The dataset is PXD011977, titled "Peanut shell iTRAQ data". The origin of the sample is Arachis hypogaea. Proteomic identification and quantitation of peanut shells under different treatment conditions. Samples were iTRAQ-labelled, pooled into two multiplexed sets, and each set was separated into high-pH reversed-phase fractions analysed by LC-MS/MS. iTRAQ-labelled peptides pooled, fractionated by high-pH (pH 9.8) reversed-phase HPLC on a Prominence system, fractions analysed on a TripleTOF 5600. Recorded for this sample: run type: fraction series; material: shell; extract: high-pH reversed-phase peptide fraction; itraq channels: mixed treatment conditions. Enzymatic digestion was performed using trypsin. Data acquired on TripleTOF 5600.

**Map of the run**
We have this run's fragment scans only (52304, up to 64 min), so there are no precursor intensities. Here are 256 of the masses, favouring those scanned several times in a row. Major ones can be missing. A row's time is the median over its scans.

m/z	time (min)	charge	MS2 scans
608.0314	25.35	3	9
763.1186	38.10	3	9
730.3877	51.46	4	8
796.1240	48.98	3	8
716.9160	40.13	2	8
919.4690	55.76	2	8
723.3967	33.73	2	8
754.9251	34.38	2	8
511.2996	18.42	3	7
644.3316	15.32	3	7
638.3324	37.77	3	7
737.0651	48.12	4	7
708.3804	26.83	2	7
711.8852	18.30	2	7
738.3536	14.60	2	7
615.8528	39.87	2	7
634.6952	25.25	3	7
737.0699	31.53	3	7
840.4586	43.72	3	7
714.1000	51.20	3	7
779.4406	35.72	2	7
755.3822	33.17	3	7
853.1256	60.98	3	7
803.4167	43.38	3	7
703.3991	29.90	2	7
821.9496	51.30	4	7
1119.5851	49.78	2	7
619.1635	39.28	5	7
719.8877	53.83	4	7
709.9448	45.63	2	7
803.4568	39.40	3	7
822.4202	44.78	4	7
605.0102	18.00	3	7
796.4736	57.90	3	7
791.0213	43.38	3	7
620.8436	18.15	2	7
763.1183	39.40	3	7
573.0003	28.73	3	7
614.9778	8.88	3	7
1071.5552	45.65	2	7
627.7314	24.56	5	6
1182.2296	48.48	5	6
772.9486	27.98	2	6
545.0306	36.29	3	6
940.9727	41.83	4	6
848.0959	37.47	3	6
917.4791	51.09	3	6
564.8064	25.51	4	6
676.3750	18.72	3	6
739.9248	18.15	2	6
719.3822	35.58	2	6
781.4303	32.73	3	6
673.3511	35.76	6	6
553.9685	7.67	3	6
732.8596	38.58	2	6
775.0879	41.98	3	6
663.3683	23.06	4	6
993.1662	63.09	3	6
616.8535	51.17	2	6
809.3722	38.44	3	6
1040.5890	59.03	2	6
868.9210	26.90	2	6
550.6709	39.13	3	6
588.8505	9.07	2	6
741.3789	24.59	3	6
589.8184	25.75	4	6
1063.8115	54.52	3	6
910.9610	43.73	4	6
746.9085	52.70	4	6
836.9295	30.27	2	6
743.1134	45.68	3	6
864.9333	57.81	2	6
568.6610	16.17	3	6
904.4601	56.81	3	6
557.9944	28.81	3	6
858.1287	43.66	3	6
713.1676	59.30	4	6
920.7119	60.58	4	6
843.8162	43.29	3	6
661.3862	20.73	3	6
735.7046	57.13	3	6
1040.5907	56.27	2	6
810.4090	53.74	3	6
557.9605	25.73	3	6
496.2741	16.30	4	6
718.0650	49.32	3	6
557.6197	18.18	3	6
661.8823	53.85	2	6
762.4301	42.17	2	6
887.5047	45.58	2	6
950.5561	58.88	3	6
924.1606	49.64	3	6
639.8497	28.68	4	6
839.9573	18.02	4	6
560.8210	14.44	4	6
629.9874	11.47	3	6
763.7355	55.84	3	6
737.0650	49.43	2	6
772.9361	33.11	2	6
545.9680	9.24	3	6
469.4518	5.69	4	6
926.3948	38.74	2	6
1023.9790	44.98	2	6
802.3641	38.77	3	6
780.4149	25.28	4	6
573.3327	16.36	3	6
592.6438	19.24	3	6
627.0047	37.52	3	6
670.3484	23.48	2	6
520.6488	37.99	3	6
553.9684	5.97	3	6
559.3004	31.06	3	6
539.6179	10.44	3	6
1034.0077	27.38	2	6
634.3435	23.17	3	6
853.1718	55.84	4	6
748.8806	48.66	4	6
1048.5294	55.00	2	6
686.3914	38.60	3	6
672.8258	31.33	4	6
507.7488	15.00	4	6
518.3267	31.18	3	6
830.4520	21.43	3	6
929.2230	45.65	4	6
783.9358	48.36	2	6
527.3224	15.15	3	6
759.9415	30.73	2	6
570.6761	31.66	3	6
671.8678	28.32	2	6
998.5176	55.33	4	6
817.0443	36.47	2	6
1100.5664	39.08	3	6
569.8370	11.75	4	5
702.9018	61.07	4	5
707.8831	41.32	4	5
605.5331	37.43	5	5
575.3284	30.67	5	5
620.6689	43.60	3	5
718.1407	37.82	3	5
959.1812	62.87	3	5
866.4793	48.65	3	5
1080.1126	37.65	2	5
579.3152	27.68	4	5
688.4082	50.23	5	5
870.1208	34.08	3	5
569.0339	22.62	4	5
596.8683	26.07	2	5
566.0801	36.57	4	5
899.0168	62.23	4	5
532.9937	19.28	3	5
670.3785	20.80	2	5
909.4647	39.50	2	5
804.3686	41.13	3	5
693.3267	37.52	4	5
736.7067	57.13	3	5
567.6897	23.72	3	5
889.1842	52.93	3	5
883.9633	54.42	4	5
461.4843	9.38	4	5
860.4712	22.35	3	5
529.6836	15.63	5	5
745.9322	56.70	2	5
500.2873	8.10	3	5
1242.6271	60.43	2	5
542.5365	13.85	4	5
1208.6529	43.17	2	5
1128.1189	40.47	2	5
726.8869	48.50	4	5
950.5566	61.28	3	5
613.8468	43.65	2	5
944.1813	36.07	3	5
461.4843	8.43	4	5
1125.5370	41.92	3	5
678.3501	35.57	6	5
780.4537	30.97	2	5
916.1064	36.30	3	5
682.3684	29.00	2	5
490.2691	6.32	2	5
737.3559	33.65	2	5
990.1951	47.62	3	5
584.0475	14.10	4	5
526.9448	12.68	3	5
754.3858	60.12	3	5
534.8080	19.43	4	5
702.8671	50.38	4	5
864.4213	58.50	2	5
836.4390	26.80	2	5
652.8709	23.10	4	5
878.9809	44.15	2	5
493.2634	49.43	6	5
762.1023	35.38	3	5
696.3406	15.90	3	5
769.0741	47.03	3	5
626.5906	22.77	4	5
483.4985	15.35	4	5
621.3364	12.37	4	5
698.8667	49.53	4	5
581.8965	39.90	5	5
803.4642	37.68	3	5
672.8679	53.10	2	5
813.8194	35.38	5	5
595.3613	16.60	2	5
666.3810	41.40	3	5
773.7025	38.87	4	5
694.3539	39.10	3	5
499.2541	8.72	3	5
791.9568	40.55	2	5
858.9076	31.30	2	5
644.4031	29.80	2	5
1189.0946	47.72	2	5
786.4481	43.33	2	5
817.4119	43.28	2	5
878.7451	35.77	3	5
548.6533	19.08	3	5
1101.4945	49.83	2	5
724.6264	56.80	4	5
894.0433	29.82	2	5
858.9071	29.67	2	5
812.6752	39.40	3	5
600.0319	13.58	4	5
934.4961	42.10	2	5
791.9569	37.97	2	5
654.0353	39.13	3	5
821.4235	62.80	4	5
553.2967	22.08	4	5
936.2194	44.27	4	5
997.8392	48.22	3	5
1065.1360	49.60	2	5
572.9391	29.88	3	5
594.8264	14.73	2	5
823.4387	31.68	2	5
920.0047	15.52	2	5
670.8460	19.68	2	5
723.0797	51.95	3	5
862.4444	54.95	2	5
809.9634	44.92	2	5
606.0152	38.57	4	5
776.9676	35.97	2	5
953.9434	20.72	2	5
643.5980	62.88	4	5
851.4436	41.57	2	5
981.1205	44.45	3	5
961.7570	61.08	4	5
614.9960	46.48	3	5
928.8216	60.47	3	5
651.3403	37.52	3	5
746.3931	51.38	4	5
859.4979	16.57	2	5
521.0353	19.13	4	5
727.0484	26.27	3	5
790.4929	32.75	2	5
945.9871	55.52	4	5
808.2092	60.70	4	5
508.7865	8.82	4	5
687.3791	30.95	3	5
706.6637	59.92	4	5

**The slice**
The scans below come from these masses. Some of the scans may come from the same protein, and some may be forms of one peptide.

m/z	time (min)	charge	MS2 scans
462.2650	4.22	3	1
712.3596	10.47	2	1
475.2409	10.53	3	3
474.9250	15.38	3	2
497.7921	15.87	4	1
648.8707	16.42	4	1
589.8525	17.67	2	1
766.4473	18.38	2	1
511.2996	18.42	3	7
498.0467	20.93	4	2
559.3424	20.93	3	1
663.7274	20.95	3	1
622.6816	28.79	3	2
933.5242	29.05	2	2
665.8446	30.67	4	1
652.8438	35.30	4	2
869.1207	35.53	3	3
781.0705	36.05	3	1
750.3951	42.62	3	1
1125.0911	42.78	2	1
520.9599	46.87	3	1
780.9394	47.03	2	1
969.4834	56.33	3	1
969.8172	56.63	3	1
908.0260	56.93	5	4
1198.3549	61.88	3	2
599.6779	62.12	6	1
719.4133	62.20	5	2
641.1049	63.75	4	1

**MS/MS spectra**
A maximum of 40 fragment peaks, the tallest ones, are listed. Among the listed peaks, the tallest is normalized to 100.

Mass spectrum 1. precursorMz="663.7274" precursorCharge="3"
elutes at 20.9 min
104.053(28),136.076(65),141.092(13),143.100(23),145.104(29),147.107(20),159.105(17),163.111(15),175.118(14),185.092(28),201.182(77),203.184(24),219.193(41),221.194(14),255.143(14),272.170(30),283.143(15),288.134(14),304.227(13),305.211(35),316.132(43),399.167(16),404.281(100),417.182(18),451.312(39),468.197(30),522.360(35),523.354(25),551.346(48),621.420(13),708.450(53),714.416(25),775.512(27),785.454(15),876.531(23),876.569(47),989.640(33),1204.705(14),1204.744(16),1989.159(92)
What each peak is: {"136.076": "imm. Y", "175.118": "y1", "255.143": "y2-NH3", "272.170": "y2", "305.211": "intact tag", "404.281": "b1", "523.354": "a2", "551.346": "b2", "714.416": "b3", "775.512": "y4", "785.454": "b4", "876.569": "y5", "989.640": "y6", "1204.744": "y8"}
Candidates, best first:
1) (+304.21)-VFYASQLTAK(+304.21)PR (0.99)
From: Tr-type G domain-containing protein (Ahy_A07g035773, A0A445CEE0)

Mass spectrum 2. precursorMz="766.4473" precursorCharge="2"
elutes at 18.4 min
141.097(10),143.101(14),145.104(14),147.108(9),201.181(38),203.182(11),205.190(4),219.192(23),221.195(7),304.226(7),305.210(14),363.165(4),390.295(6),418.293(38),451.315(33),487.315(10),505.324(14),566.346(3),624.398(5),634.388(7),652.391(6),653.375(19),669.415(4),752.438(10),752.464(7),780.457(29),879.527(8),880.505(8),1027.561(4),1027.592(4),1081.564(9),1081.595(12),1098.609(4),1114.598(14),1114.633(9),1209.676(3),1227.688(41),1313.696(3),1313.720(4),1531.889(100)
What each peak is: {"305.210": "intact tag", "363.165": "int SFQ", "390.295": "a1", "418.293": "b1", "451.315": "y1", "487.315": "b2-H2O", "505.324": "b2", "566.346": "y2", "624.398": "a3", "634.388": "b3-H2O", "652.391": "b3", "653.375": "y3", "752.438": "y4", "780.457": "b4", "879.527": "b5", "880.505": "y5", "1027.561": "y6", "1081.595": "b7", "1114.598": "y7", "1531.889": "prec"}
Candidates, best first:
1) (+304.21)-LSFQVSDK(+304.21) (0.99)
From: Bet v I/Major latex protein domain-containing protein (Ahy_B08g090263, A0A444XZU4)

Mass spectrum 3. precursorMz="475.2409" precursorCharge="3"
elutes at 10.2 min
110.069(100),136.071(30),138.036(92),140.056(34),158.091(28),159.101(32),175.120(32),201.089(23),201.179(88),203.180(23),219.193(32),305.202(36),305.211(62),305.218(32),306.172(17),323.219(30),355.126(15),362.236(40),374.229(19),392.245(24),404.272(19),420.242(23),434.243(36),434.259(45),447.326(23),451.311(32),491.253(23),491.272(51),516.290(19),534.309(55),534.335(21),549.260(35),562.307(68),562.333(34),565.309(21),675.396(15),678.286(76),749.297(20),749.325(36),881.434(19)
What each peak is: {"158.091": "y1-NH3", "175.120": "y1", "305.211": "intact tag", "434.259": "b1", "491.272": "b2", "534.309": "a3", "562.307": "b3", "675.396": "b4", "678.286": "y5", "749.325": "y6"}
Candidates, best first:
1) (+304.21)-EGALAEENMR (0.99)
From: Tr-type G domain-containing protein (Ahy_A07g035773, A0A445CEE0)

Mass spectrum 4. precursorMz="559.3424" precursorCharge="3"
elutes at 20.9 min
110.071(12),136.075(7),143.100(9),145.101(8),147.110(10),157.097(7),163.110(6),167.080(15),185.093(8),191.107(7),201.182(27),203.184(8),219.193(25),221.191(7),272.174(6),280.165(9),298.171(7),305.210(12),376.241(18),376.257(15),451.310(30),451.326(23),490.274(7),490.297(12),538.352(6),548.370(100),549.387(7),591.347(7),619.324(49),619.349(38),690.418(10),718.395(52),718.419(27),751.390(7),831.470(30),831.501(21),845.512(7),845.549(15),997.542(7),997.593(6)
What each peak is: {"157.097": "int PS-CO", "185.093": "int PS", "376.257": "b1", "451.326": "y1", "490.297": "b2", "548.370": "y2", "591.347": "a3", "619.324": "b3", "690.418": "a4", "718.395": "b4", "831.501": "b5", "845.549": "y5", "997.542": "b7-H2O"}
Candidates, best first:
1) (+304.21)-ANEVLPSIPK(+304.21) (0.99)
From: Coatomer subunit beta' (Ahy_B09g094791, A0A444XC74)

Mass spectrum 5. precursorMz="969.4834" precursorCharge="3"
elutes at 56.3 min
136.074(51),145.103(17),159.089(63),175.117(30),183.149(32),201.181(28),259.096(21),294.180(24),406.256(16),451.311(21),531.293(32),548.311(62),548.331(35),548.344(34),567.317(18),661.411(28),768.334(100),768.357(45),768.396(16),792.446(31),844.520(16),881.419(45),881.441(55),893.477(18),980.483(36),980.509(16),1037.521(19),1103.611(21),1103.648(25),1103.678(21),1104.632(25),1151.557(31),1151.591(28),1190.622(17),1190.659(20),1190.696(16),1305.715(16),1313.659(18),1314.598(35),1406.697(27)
What each peak is: {"136.074": "imm. Y", "159.089": "imm. W", "175.117": "y1", "406.256": "b1", "531.293": "y4-NH3", "548.311": "y4", "661.411": "y5", "768.357": "b4", "792.446": "y6", "881.441": "b5", "893.477": "y7", "980.509": "b6", "1037.521": "b7", "1103.611": "y9", "1151.557": "b8", "1190.659": "y10"}
Candidates, best first:
1) (+304.21)-TC(+57.02)SDIVGNYWTDSPLTMLPIYR (0.99)
From: Carboxypeptidase (Ahy_A09g041493, A0A445BD24)

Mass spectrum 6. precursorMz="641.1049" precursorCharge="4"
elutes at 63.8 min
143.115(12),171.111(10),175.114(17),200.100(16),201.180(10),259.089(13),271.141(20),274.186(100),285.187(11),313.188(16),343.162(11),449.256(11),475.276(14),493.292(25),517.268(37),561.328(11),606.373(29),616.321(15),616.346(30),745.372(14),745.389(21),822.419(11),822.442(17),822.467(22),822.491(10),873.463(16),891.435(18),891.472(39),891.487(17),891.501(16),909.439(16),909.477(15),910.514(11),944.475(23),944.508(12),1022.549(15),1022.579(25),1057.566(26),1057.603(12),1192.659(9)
What each peak is: {"171.111": "int VA", "200.100": "int AQ", "271.141": "int AAAG", "274.186": "y2", "313.188": "int IAQ", "343.162": "int VAGD", "475.276": "b2-H2O", "493.292": "b2", "517.268": "y5", "606.373": "b3", "616.346": "y6", "745.389": "y7", "822.442": "b5", "891.472": "b6-H2O", "909.477": "b6", "944.475": "y9", "1022.579": "b7", "1057.566": "y10", "1192.659": "b9"}
Candidates, best first:
1) (+304.21)-STLTDSLVAAAGIIAQEVAGDVR (0.99)
From: Tr-type G domain-containing protein (Ahy_A07g035773, A0A445CEE0)

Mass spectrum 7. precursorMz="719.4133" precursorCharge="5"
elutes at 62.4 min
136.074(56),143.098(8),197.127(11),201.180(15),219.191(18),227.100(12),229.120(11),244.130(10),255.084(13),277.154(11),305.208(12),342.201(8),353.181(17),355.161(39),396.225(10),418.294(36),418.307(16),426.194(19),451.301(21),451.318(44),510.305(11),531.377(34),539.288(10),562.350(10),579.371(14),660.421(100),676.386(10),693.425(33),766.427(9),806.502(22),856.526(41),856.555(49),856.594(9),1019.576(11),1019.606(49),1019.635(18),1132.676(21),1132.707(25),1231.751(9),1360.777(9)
What each peak is: {"136.074": "imm. Y", "197.127": "int PV", "227.100": "int EP", "277.154": "int YL", "342.201": "int LVE", "355.161": "int PEQ", "418.294": "b1", "426.194": "int QAPE", "451.318": "y1", "531.377": "b2", "562.350": "y2-NH3", "579.371": "y2", "660.421": "b3", "676.386": "y3-NH3", "693.425": "y3", "806.502": "y4", "856.555": "b5", "1019.606": "b6", "1132.707": "b7", "1231.751": "b8", "1360.777": "b9"}
Candidates, best first:
1) (+304.21)-LLEPVYLVEIQAPEQALGGIYSVLNQK(+304.21) (0.90)
From: Tr-type G domain-containing protein (Ahy_A07g035773, A0A445CEE0)

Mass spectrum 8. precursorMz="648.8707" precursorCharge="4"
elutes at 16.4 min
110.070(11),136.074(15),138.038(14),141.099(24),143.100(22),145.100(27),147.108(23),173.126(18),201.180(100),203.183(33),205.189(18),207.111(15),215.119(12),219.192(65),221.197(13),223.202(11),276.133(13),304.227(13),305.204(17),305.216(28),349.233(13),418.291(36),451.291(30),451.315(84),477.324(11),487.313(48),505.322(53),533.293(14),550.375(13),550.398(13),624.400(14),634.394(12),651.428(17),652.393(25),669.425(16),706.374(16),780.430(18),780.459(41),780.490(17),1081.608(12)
Compared with scan 2, this peptide measures about 1060.57 Da heavier. Recurring here: that scan's b1, b2, b3, b4 and y1.
What each peak is: {"418.291": "b1", "451.315": "y1", "477.324": "a2", "487.313": "b2-H2O", "505.322": "b2", "550.375": "y2", "624.400": "a3", "634.394": "b3-H2O", "651.428": "y3", "652.393": "b3", "780.459": "b4"}
Candidates, best first:
1) (+304.21)-LSFQVSDK(+304.21)ENGGATVK(+304.21) (0.90)
From: Bet v I/Major latex protein domain-containing protein (Ahy_B08g090263, A0A444XZU4)

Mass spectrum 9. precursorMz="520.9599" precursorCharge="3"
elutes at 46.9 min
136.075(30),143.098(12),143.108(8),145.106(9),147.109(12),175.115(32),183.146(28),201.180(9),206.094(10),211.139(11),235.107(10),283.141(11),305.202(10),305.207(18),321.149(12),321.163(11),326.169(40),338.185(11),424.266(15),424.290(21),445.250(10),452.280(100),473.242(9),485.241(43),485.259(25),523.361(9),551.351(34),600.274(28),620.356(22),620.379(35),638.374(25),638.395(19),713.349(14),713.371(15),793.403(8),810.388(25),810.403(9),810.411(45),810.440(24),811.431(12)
What each peak is: {"136.075": "imm. Y", "326.169": "int PLD", "338.185": "y2", "424.290": "a1", "452.280": "b1", "473.242": "int PLDF", "485.259": "y3", "523.361": "a2", "551.351": "b2", "600.274": "y4", "620.379": "b3-H2O", "638.374": "b3", "713.371": "y5", "793.403": "y6-NH3", "810.411": "y6"}
Candidates, best first:
1) (+304.21)-FVSIPLDFYR (0.99)
From: Uncharacterized protein (Ahy_B06g079855, A0A444YGD3)

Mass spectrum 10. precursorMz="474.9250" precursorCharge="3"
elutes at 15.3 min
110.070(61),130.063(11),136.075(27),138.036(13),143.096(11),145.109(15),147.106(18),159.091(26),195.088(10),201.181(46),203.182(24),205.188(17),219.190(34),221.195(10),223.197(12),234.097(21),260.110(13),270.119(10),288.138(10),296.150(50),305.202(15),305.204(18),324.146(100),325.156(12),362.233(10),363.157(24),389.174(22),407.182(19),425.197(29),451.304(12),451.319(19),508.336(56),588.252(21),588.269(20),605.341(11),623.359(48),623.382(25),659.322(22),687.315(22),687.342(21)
What each peak is: {"110.070": "imm. H", "136.075": "imm. Y", "159.091": "imm. W", "296.150": "a2", "324.146": "b2", "407.182": "b3-H2O", "425.197": "b3", "451.319": "y1", "508.336": "y2", "588.252": "b4", "605.341": "y3-H2O", "623.359": "y3", "659.322": "a5", "687.315": "b5"}
Candidates, best first:
1) HWTYVIDGK(+304.21) (0.99)
From: Bet v I/Major latex protein domain-containing protein (Ahy_B08g090263, A0A444XZU4)

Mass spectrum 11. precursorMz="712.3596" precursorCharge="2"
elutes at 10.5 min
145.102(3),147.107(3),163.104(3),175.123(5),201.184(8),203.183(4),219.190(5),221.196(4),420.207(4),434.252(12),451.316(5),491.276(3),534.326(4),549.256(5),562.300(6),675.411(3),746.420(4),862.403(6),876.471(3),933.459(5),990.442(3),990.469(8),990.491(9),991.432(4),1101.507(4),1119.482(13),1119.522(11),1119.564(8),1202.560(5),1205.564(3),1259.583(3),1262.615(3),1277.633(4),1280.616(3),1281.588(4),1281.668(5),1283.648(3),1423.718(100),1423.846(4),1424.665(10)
The same neutral mass as scan 3, in a different charge state and at about the same time. Shared peaks include scan 3's b1, b2 and b4.
What each peak is: {"420.207": "y3", "434.252": "b1", "491.276": "b2", "534.326": "a3", "675.411": "b4", "746.420": "b5", "862.403": "y7", "933.459": "y8", "990.469": "y9", "1423.718": "prec"}
Candidates, best first:
1) (+304.21)-EGALAEENMR (0.99)
From: Tr-type G domain-containing protein (Ahy_A07g035773, A0A445CEE0)

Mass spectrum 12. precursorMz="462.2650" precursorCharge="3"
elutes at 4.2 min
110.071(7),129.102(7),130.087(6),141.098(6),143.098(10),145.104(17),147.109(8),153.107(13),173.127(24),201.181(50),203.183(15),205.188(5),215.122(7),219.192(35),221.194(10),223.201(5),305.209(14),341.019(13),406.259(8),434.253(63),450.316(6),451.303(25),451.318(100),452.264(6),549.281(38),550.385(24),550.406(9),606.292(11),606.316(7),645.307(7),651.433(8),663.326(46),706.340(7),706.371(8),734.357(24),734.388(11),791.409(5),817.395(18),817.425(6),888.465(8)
Against scan 8, the neutral mass is about 1207.68 Da lighter. The peaks in common include scan 8's y1, y2 and y3.
What each peak is: {"305.209": "intact tag", "406.259": "a1", "434.253": "b1", "451.318": "y1", "549.281": "b2", "550.385": "y2", "606.292": "b3", "645.307": "b4-H2O", "651.433": "y3", "663.326": "b4", "734.357": "b5", "817.395": "b6-H2O"}
Candidates, best first:
1) (+304.21)-EN(+0.98)GGATVK(+304.21) (0.99)
From: Bet v I/Major latex protein domain-containing protein (Ahy_B08g090263, A0A444XZU4)

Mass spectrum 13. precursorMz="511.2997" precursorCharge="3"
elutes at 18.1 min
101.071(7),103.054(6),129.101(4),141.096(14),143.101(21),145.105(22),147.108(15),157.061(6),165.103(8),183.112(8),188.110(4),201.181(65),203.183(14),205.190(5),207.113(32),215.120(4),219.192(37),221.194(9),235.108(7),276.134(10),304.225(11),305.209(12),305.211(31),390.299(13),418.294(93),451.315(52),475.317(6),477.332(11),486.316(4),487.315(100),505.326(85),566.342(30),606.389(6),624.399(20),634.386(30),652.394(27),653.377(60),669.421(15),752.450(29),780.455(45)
Same neutral mass as scan 2, at another charge and at about the same time. Shared peaks include that scan's b1, b2, b3, b4, y1, y2 and y3.
What each peak is: {"101.071": "imm. Q", "207.113": "int SF-CO", "235.108": "int SF", "276.134": "int FQ", "305.211": "intact tag", "390.299": "a1", "418.294": "b1", "451.315": "y1", "477.332": "a2", "487.315": "b2-H2O", "505.326": "b2", "566.342": "y2", "624.399": "a3", "634.386": "b3-H2O", "652.394": "b3", "653.377": "y3", "780.455": "b4"}
Candidates, best first:
1) (+304.21)-LSFQVSDK(+304.21) (0.99)
From: Bet v I/Major latex protein domain-containing protein (Ahy_B08g090263, A0A444XZU4)

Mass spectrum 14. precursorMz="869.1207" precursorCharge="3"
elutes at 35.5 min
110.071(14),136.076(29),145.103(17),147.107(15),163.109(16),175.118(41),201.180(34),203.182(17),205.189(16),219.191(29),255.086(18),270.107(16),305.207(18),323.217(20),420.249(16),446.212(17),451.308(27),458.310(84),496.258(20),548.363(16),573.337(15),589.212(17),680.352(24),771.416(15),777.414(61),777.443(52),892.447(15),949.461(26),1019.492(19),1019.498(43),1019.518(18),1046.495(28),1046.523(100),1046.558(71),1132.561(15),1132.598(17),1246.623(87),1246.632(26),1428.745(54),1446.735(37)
What each peak is: {"175.118": "y1", "270.107": "int PGD", "458.310": "y4", "573.337": "y5", "680.352": "b9++", "771.416": "b11-H2O++", "777.414": "y7", "892.447": "y8", "949.461": "y9", "1019.498": "b6", "1046.523": "y10", "1132.598": "b7", "1246.632": "b8", "1428.745": "b10-H2O", "1446.735": "b10"}
Candidates, best first:
1) (+304.21)-AERDNEINLSLPGDGFDAIVR (0.99)
From: Peroxidase (Ahy_B06g085187, A0A444YTT6)

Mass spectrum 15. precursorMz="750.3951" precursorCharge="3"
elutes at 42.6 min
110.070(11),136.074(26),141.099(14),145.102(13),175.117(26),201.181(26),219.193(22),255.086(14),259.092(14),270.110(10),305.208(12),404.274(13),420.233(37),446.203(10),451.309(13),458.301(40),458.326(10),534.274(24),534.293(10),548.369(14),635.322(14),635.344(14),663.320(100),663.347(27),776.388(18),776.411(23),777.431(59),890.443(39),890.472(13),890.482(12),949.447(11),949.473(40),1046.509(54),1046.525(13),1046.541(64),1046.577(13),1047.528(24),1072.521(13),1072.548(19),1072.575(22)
Against scan 14, this peptide measures about 356.18 Da lighter. The peaks in common include scan 14's y1, y4, y7, y9 and y10. Moved by the same mass: scan 14's b6 to 663.320 (b3 here), b7 to 776.411 (b4 here), b8 to 890.443 (b5 here).
What each peak is: {"175.117": "y1", "305.208": "intact tag", "420.233": "b1", "458.301": "y4", "534.274": "b2", "635.322": "a3", "663.320": "b3", "776.411": "b4", "777.431": "y7", "890.443": "b5", "949.473": "y9", "1046.525": "y10", "1072.548": "b7-H2O"}
Candidates, best first:
1) (+304.21)-DNEINLSLPGDGFDAIVR (0.99)
From: Peroxidase (Ahy_B06g085187, A0A444YTT6)

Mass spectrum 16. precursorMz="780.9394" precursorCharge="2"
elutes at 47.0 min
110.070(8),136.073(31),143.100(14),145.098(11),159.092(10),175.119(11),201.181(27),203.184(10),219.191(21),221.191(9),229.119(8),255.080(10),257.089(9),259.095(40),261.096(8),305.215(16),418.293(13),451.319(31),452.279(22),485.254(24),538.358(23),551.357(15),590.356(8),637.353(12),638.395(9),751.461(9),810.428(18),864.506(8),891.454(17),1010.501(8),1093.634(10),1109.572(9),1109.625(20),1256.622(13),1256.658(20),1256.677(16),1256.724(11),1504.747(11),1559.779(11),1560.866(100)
The same neutral mass as scan 9, in a different charge state and at about the same time. Recurring here: scan 9's b1, b2, y3 and y6.
What each peak is: {"136.073": "imm. Y", "175.119": "y1", "305.215": "intact tag", "452.279": "b1", "485.254": "y3", "551.357": "b2", "751.461": "b4", "810.428": "y6", "1560.866": "prec"}
Candidates, best first:
1) (+304.21)-FVSIPLDFYR (0.99)
From: Uncharacterized protein (Ahy_B06g079855, A0A444YGD3)

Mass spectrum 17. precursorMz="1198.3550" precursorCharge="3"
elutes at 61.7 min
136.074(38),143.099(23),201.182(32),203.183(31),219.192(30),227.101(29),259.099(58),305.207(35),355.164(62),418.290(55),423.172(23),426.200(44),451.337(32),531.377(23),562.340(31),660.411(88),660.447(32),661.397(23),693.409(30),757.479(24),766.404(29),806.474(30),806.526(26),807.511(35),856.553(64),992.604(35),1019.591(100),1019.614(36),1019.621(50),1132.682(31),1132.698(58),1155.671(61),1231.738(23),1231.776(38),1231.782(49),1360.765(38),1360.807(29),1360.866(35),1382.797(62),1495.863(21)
Same neutral mass as scan 7, at another charge. Shared peaks include that scan's b1, b2, b3, b5, b6, b7, b8 and y3.
What each peak is: {"136.074": "imm. Y", "227.101": "int EP", "355.164": "int PEQ", "418.290": "b1", "426.200": "int QAPE", "531.377": "b2", "562.340": "y2-NH3", "660.411": "b3", "693.409": "y3", "757.479": "b4", "856.553": "b5", "992.604": "y6", "1019.614": "b6", "1132.698": "b7", "1155.671": "y7", "1231.776": "b8", "1360.765": "y22-NH3++", "1360.807": "b9", "1382.797": "y10", "1495.863": "y11"}
Candidates, best first:
1) (+304.21)-LLEPVYLVEIQAPEQALGGIYSVLNQK(+304.21) (0.99)
From: Tr-type G domain-containing protein (Ahy_A07g035773, A0A445CEE0)

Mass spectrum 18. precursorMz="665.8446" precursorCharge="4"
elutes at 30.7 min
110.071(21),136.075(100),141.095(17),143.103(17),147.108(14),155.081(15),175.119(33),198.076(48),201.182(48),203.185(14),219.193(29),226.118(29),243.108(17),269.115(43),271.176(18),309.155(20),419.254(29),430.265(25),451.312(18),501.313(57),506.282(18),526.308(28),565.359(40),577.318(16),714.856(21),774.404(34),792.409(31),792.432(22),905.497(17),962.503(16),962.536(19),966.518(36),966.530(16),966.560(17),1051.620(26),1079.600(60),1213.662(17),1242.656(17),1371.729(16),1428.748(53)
What each peak is: {"136.075": "imm. Y", "175.119": "y1", "271.176": "y2-NH3", "501.313": "y5", "792.432": "y7", "966.530": "b5", "1051.620": "a6", "1079.600": "b6", "1242.656": "b7", "1371.729": "b8", "1428.748": "b9"}
Candidates, best first:
1) (+304.21)-YRVENLYEGPLDDQYAAAIR (0.90)
From: Tr-type G domain-containing protein (Ahy_A07g035773, A0A445CEE0)

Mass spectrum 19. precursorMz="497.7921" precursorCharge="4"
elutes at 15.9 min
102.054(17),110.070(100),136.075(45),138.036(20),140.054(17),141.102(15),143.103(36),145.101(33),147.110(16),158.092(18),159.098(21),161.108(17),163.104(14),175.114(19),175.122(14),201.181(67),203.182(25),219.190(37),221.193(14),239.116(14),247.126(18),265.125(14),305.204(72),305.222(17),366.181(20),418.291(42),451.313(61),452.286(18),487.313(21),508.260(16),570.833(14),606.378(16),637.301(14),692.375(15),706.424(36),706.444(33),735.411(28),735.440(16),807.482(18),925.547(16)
What each peak is: {"102.054": "imm. E", "110.070": "imm. H", "418.291": "b1", "451.313": "y1", "487.313": "b2-H2O", "570.833": "y8++", "606.378": "b3", "706.444": "y4", "735.411": "b4", "807.482": "y5"}
Candidates, best first:
1) (+304.21)-LSTEIPVHTPASK(+304.21) (0.99)
From: a variant or close relative of Bet v I/Major latex protein domain-containing protein (Ahy_B08g090263, A0A444XZU4)

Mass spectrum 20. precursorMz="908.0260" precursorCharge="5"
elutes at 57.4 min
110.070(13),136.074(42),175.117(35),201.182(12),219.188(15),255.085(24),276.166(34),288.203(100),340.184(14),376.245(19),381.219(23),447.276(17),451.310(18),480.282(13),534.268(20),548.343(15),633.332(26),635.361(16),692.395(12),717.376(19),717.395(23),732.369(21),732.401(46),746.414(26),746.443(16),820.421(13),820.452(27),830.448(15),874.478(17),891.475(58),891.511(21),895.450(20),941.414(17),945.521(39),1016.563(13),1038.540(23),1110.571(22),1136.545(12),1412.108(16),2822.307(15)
What each peak is: {"110.070": "imm. H", "175.117": "y1", "288.203": "y2", "340.184": "int PLE", "376.245": "b1", "447.276": "b2", "534.268": "y4", "548.343": "b3", "633.332": "y5", "635.361": "b4", "692.395": "b5", "746.414": "y6", "820.452": "b6", "874.478": "y7", "891.475": "b7", "1038.540": "b8"}
Candidates, best first:
1) (+304.21)-AATSGQAFPQC(+57.02)VFDHWDM(+15.99)M(+15.99)SSDPLESGSQASQLVMDIR (0.85)
2) none of these (0.15)
From: Tr-type G domain-containing protein (Ahy_A07g035773, A0A445CEE0)

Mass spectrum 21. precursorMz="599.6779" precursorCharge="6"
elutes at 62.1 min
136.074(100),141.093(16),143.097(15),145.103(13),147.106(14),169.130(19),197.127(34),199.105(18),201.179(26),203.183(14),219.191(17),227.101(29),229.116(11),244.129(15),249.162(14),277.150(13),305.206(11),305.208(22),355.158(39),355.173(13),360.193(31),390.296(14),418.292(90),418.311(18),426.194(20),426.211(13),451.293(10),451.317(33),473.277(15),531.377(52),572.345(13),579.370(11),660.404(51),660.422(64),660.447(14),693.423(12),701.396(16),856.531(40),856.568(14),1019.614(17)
The same neutral mass as scan 7, in a different charge state and at about the same time. Shared peaks include that scan's b1, b2, b3, b6, y1, y2 and y3.
What each peak is: {"136.074": "imm. Y", "197.127": "int PV", "199.105": "int EP-CO", "227.101": "int EP", "229.116": "int VE", "305.208": "intact tag", "355.158": "int PEQ", "390.296": "a1", "418.292": "b1", "426.194": "int QAPE", "451.317": "y1", "473.277": "int PVYL", "531.377": "b2", "572.345": "int PVYLV", "579.370": "y2", "660.422": "b3", "693.423": "y3", "856.531": "b5", "1019.614": "b6"}
Candidates, best first:
1) (+304.21)-LLEPVYLVEIQAPEQALGGIYSVLNQK(+304.21) (0.90)
From: Tr-type G domain-containing protein (Ahy_A07g035773, A0A445CEE0)

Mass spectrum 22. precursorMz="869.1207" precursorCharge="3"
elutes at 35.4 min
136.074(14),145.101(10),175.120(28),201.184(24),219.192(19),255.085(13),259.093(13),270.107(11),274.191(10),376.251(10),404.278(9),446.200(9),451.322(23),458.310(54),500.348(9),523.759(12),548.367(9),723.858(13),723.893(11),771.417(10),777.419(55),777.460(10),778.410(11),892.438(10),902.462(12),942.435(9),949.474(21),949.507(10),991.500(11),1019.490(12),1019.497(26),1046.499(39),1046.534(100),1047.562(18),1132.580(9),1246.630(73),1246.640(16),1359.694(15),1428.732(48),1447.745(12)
Same precursor as scan 14 and at about the same time. The peaks in common include that scan's b7, b8, y1, y4, y7, y8, y9 and y10.
What each peak is: {"175.120": "y1", "270.107": "int PGD", "274.191": "y2", "376.251": "b1", "458.310": "y4", "523.759": "y10++", "771.417": "b11-H2O++", "777.419": "y7", "892.438": "y8", "949.474": "y9", "1019.497": "b6", "1046.534": "y10", "1132.580": "b7", "1246.630": "b8", "1246.640": "y12", "1359.694": "b9", "1428.732": "b10-H2O"}
Candidates, best first:
1) (+304.21)-AERDNEINLSLPGDGFDAIVR (0.99)
From: Peroxidase (Ahy_B06g085187, A0A444YTT6)

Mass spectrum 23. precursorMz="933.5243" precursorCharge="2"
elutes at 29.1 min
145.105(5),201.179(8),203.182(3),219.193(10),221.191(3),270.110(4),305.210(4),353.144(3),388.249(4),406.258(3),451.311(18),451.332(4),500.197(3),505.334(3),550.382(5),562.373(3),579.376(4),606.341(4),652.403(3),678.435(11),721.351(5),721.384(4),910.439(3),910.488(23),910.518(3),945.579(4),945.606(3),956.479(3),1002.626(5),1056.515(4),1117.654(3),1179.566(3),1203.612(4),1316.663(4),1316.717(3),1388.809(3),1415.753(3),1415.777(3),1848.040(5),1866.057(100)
What each peak is: {"305.210": "intact tag", "406.258": "b1", "451.311": "y1", "550.382": "y2", "606.341": "b3", "1056.515": "b7", "1316.663": "b9", "1415.753": "b10"}
Candidates, best first:
1) (+304.21)-TAEDAYTFLVK(+304.21) (0.90)
From: Carboxypeptidase (Ahy_A09g041493, A0A445BD24)

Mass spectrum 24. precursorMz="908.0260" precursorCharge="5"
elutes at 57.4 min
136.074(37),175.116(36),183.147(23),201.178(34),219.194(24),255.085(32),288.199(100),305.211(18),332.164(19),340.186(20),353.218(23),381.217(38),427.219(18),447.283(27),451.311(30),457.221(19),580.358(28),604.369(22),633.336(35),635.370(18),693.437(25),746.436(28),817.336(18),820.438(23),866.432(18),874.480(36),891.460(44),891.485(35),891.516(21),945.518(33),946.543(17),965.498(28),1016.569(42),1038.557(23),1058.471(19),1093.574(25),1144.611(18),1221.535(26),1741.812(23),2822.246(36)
The same precursor as scan 20 and at about the same time. Shared peaks include that scan's b4, b6, b7, b8, y1, y2, y5 and y7.
What each peak is: {"175.116": "y1", "288.199": "y2", "305.211": "intact tag", "340.186": "int PLE", "427.219": "int PLES", "447.283": "b2", "633.336": "y5", "635.370": "b4", "746.436": "y6", "820.438": "b6", "874.480": "y7", "891.485": "b7", "1038.557": "b8"}
Candidates, best first:
1) (+304.21)-AATSGQAFPQC(+57.02)VFDHWDM(+15.99)M(+15.99)SSDPLESGSQASQLVMDIR (0.80)
2) none of these (0.20)
From: Tr-type G domain-containing protein (Ahy_A07g035773, A0A445CEE0), if the peptide is right

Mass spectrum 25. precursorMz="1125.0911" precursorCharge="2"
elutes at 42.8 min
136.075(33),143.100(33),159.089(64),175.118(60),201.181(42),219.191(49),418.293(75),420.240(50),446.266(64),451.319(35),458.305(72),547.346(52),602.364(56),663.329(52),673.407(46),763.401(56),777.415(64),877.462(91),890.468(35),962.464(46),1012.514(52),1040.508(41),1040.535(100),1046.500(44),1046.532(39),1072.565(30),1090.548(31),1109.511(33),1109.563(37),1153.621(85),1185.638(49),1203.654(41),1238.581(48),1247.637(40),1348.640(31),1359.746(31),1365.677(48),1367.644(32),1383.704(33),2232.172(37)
Same neutral mass as scan 15, at another charge and at about the same time. Shared peaks include that scan's b1, b3, y1, y4, y7 and y10.
What each peak is: {"175.118": "y1", "420.240": "b1", "458.305": "y4", "663.329": "b3", "777.415": "y7", "890.468": "b5", "1046.532": "y10", "1072.565": "b7-H2O", "1090.548": "b7", "1185.638": "b8-H2O", "1203.654": "b8", "1359.746": "y13"}
Candidates, best first:
1) (+304.21)-DNEINLSLPGDGFDAIVR (0.90)
From: Peroxidase (Ahy_B06g085187, A0A444YTT6)
Likely co-fragmented peptide: (+304.21)-IESEGGYIETWNPNNQEFEC(+57.02)AGVALSR [z=3] - y6 602.364, b6 877.462, y11 1238.581, b10 1383.704

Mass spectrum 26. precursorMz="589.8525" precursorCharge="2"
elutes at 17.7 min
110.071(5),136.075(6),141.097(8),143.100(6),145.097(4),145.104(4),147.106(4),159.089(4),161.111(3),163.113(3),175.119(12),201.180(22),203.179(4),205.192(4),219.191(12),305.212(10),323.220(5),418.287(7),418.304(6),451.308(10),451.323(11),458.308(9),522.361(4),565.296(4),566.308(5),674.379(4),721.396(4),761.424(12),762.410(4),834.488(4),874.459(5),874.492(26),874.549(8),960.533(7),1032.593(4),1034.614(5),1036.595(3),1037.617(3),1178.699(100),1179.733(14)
What each peak is: {"175.119": "y1", "305.212": "intact tag", "418.304": "b1", "458.308": "y4", "674.379": "y6", "721.396": "b4", "761.424": "y7", "834.488": "b5", "1178.699": "prec"}
Candidates, best first:
1) (+304.21)-LSSEIGIR (0.90)
From: a variant or close relative of Bet v I/Major latex protein domain-containing protein (Ahy_B08g090263, A0A444XZU4)

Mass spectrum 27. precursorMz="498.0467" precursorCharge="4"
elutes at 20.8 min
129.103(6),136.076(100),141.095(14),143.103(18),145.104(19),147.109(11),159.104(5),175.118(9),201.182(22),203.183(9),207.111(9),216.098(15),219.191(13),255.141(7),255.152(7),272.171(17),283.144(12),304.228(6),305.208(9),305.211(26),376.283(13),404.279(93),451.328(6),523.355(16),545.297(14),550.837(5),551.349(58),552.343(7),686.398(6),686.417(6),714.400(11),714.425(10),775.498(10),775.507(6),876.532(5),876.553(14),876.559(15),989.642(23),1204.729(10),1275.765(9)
The same neutral mass as scan 1, at another charge and at about the same time. The peaks in common include scan 1's b1, b2, y1, y2, y4, y5, y6 and y8.
What each peak is: {"136.076": "imm. Y", "175.118": "y1", "216.098": "int SQ", "255.141": "y2-NH3", "272.171": "y2", "305.211": "intact tag", "376.283": "a1", "404.279": "b1", "523.355": "a2", "550.837": "y7-NH3++", "551.349": "b2", "686.417": "a3", "775.507": "y4", "876.559": "y5", "989.642": "y6", "1204.729": "y8", "1275.765": "y9"}
Candidates, best first:
1) (+304.21)-VFYASQLTAK(+304.21)PR (0.99)
From: Tr-type G domain-containing protein (Ahy_A07g035773, A0A445CEE0)

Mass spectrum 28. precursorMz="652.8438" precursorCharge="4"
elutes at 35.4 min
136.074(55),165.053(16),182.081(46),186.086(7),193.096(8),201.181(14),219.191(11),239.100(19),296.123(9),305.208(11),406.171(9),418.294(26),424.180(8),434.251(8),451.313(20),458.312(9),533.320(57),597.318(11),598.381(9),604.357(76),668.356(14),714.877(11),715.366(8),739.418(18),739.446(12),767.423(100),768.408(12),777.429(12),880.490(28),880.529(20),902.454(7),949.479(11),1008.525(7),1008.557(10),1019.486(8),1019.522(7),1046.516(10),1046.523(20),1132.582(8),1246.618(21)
What each peak is: {"458.312": "y4", "714.877": "b10-H2O++", "715.366": "b10-NH3++", "777.429": "y7", "949.479": "y9", "1019.522": "b6", "1046.523": "y10", "1132.582": "b7", "1246.618": "b8"}
Candidates, best first:
1) (+304.21)-AERDNEINLSLPGDGFDAIVR isolated at M+3 (0.80)
2) none of these (0.20)
From: Peroxidase (Ahy_B06g085187, A0A444YTT6), if the peptide is right

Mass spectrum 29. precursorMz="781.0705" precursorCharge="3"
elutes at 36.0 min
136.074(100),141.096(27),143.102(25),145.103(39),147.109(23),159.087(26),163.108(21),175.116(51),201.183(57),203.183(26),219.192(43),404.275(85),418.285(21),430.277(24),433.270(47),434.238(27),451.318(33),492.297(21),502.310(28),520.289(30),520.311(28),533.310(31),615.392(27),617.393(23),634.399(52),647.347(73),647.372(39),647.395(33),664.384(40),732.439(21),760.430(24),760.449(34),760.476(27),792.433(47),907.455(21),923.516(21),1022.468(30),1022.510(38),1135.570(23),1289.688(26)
Relative to scan 18, this peptide measures about 319.16 Da lighter. Recurring here: that scan's y1 and y7. Shifted by that mass: scan 18's b5 to 647.372 (b3 here), b6 to 760.449 (b4 here), b7 to 923.516 (b5 here).
What each peak is: {"136.074": "imm. Y", "175.116": "y1", "404.275": "b1", "430.277": "y4", "647.347": "y6-NH3", "647.372": "b3", "664.384": "y6", "760.449": "b4", "792.433": "y7", "907.455": "y8", "923.516": "b5", "1022.510": "y9", "1135.570": "y10"}
Candidates, best first:
1) (+304.21)-VENLYEGPLDDQYAAAIR (0.99)
From: Tr-type G domain-containing protein (Ahy_A07g035773, A0A445CEE0)

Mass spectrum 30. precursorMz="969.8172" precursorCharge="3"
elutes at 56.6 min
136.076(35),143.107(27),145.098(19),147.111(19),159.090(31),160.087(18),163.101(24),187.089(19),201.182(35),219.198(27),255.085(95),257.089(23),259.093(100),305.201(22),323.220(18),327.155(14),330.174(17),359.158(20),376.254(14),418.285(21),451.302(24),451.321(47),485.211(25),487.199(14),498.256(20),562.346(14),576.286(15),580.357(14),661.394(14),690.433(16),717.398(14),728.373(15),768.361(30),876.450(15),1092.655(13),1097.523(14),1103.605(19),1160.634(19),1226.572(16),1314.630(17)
What each peak is: {"136.076": "imm. Y", "159.090": "imm. W", "661.394": "y5", "768.361": "b4", "876.450": "y7-NH3", "1314.630": "b9"}
Candidates, best first:
1) (+304.21)-TC(+57.02)SDIVGNYWTDSPLTMLPIYR isolated at M+1 (0.60)
2) none of these (0.40)
From: Carboxypeptidase (Ahy_A09g041493, A0A445BD24), if the peptide is right

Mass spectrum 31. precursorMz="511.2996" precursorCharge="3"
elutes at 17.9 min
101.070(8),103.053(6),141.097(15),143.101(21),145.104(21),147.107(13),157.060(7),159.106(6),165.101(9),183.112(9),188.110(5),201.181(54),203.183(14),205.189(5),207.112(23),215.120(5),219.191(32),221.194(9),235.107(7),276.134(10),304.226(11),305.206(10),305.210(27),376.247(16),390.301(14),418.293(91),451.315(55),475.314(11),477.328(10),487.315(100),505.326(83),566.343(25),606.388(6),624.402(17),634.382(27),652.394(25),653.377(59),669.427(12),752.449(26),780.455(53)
The same precursor as scan 13 and at about the same time. The peaks in common include scan 13's b1, b2, b3, b4, y1, y2 and y3.
What each peak is: {"101.070": "imm. Q", "207.112": "int SF-CO", "235.107": "int SF", "276.134": "int FQ", "305.210": "intact tag", "390.301": "a1", "418.293": "b1", "451.315": "y1", "477.328": "a2", "487.315": "b2-H2O", "505.326": "b2", "566.343": "y2", "624.402": "a3", "634.382": "b3-H2O", "652.394": "b3", "653.377": "y3", "752.449": "y4", "780.455": "b4"}
Candidates, best first:
1) (+304.21)-LSFQVSDK(+304.21) (0.99)
From: Bet v I/Major latex protein domain-containing protein (Ahy_B08g090263, A0A444XZU4)

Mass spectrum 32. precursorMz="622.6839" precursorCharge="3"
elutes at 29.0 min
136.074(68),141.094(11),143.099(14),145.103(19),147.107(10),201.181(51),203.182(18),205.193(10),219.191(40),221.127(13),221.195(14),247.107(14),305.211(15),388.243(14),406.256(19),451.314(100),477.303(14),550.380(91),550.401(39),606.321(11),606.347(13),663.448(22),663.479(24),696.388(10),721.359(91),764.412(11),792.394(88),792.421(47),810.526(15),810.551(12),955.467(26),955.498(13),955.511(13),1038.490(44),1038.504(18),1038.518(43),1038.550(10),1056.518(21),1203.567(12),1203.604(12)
Same neutral mass as scan 23, in a different charge state and at about the same time. The peaks in common include that scan's b1, b3, b7, y1 and y2.
What each peak is: {"136.074": "imm. Y", "305.211": "intact tag", "406.256": "b1", "451.314": "y1", "477.303": "b2", "550.380": "y2", "606.347": "b3", "663.479": "y3", "721.359": "b4", "792.394": "b5", "810.551": "y4", "955.467": "b6", "1038.504": "b7-H2O", "1056.518": "b7", "1203.567": "b8"}
Candidates, best first:
1) (+304.21)-TAEDAYTFLVK(+304.21) (0.99)
From: Carboxypeptidase (Ahy_A09g041493, A0A445BD24)

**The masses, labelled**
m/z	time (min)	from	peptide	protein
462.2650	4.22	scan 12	(+304.21)-EN(+0.98)GGATVK(+304.21)	Bet v I/Major latex protein domain-containing protein (A0A444XZU4)
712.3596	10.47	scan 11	(+304.21)-EGALAEENMR	Tr-type G domain-containing protein (A0A445CEE0)
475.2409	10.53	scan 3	(+304.21)-EGALAEENMR	Tr-type G domain-containing protein (A0A445CEE0)
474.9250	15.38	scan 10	HWTYVIDGK(+304.21)	Bet v I/Major latex protein domain-containing protein (A0A444XZU4)
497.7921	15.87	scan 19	(+304.21)-LSTEIPVHTPASK(+304.21)	a variant or close relative of Bet v I/Major latex protein domain-containing protein (A0A444XZU4)
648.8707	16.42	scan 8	(+304.21)-LSFQVSDK(+304.21)ENGGATVK(+304.21)	Bet v I/Major latex protein domain-containing protein (A0A444XZU4)
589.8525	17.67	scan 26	(+304.21)-LSSEIGIR	a variant or close relative of Bet v I/Major latex protein domain-containing protein (A0A444XZU4)
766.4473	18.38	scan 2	(+304.21)-LSFQVSDK(+304.21)	Bet v I/Major latex protein domain-containing protein (A0A444XZU4)
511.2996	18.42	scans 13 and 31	(+304.21)-LSFQVSDK(+304.21)	Bet v I/Major latex protein domain-containing protein (A0A444XZU4)
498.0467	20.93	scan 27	(+304.21)-VFYASQLTAK(+304.21)PR	Tr-type G domain-containing protein (A0A445CEE0)
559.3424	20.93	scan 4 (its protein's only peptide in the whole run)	(+304.21)-ANEVLPSIPK(+304.21)	Coatomer subunit beta' (A0A444XC74) (rests on one peptide)
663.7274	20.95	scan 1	(+304.21)-VFYASQLTAK(+304.21)PR	Tr-type G domain-containing protein (A0A445CEE0)
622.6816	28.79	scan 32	(+304.21)-TAEDAYTFLVK(+304.21)	Carboxypeptidase (A0A445BD24)
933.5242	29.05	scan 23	(+304.21)-TAEDAYTFLVK(+304.21)	Carboxypeptidase (A0A445BD24)
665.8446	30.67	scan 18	(+304.21)-YRVENLYEGPLDDQYAAAIR	Tr-type G domain-containing protein (A0A445CEE0)
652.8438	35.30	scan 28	(+304.21)-AERDNEINLSLPGDGFDAIVR isolated at M+3 (uncertain)	Peroxidase (A0A444YTT6), if the peptide is right
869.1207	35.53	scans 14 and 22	(+304.21)-AERDNEINLSLPGDGFDAIVR	Peroxidase (A0A444YTT6)
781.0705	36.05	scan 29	(+304.21)-VENLYEGPLDDQYAAAIR	Tr-type G domain-containing protein (A0A445CEE0)
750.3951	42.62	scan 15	(+304.21)-DNEINLSLPGDGFDAIVR	Peroxidase (A0A444YTT6)
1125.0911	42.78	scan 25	(+304.21)-DNEINLSLPGDGFDAIVR	Peroxidase (A0A444YTT6)
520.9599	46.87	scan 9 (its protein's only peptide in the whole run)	(+304.21)-FVSIPLDFYR	Uncharacterized protein (A0A444YGD3) (rests on one peptide)
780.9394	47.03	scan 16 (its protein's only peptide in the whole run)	(+304.21)-FVSIPLDFYR	Uncharacterized protein (A0A444YGD3) (rests on one peptide)
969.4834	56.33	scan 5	(+304.21)-TC(+57.02)SDIVGNYWTDSPLTMLPIYR	Carboxypeptidase (A0A445BD24)
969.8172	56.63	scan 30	(+304.21)-TC(+57.02)SDIVGNYWTDSPLTMLPIYR isolated at M+1 (uncertain)	Carboxypeptidase (A0A445BD24), if the peptide is right
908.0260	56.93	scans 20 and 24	(+304.21)-AATSGQAFPQC(+57.02)VFDHWDM(+15.99)M(+15.99)SSDPLESGSQASQLVMDIR	Tr-type G domain-containing protein (A0A445CEE0)
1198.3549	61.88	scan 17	(+304.21)-LLEPVYLVEIQAPEQALGGIYSVLNQK(+304.21)	Tr-type G domain-containing protein (A0A445CEE0)
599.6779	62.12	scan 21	(+304.21)-LLEPVYLVEIQAPEQALGGIYSVLNQK(+304.21)	Tr-type G domain-containing protein (A0A445CEE0)
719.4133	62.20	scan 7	(+304.21)-LLEPVYLVEIQAPEQALGGIYSVLNQK(+304.21)	Tr-type G domain-containing protein (A0A445CEE0)
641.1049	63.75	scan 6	(+304.21)-STLTDSLVAAAGIIAQEVAGDVR	Tr-type G domain-containing protein (A0A445CEE0)

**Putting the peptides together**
- Scans 1, 3, 6, 7, 11, 17, 18, 20, 21, 27 and 29: 7 peptides of Tr-type G domain-containing protein (Ahy_A07g035773, A0A445CEE0). These scans cover residues 33-55, 349-368, 674-683, 713-751 and 787-824 of its 843 residues. Scan 24 may belong here too.
- Scans 2, 8, 10, 12, 13, 19, 26 and 31: 6 peptides of Bet v I/Major latex protein domain-containing protein (Ahy_B08g090263, A0A444XZU4) or of its close relatives.
- Scans 5, 23 and 32: 2 peptides of Carboxypeptidase (Ahy_A09g041493, A0A445BD24). These scans cover residues 157-167 and 345-366 of its 716 residues. Scan 30 may belong here too.
- Scans 14, 15, 22 and 25: 2 peptides of Peroxidase (Ahy_B06g085187, A0A444YTT6). These scans cover residues 85-105 of its 325 residues. Scan 28 may belong here too.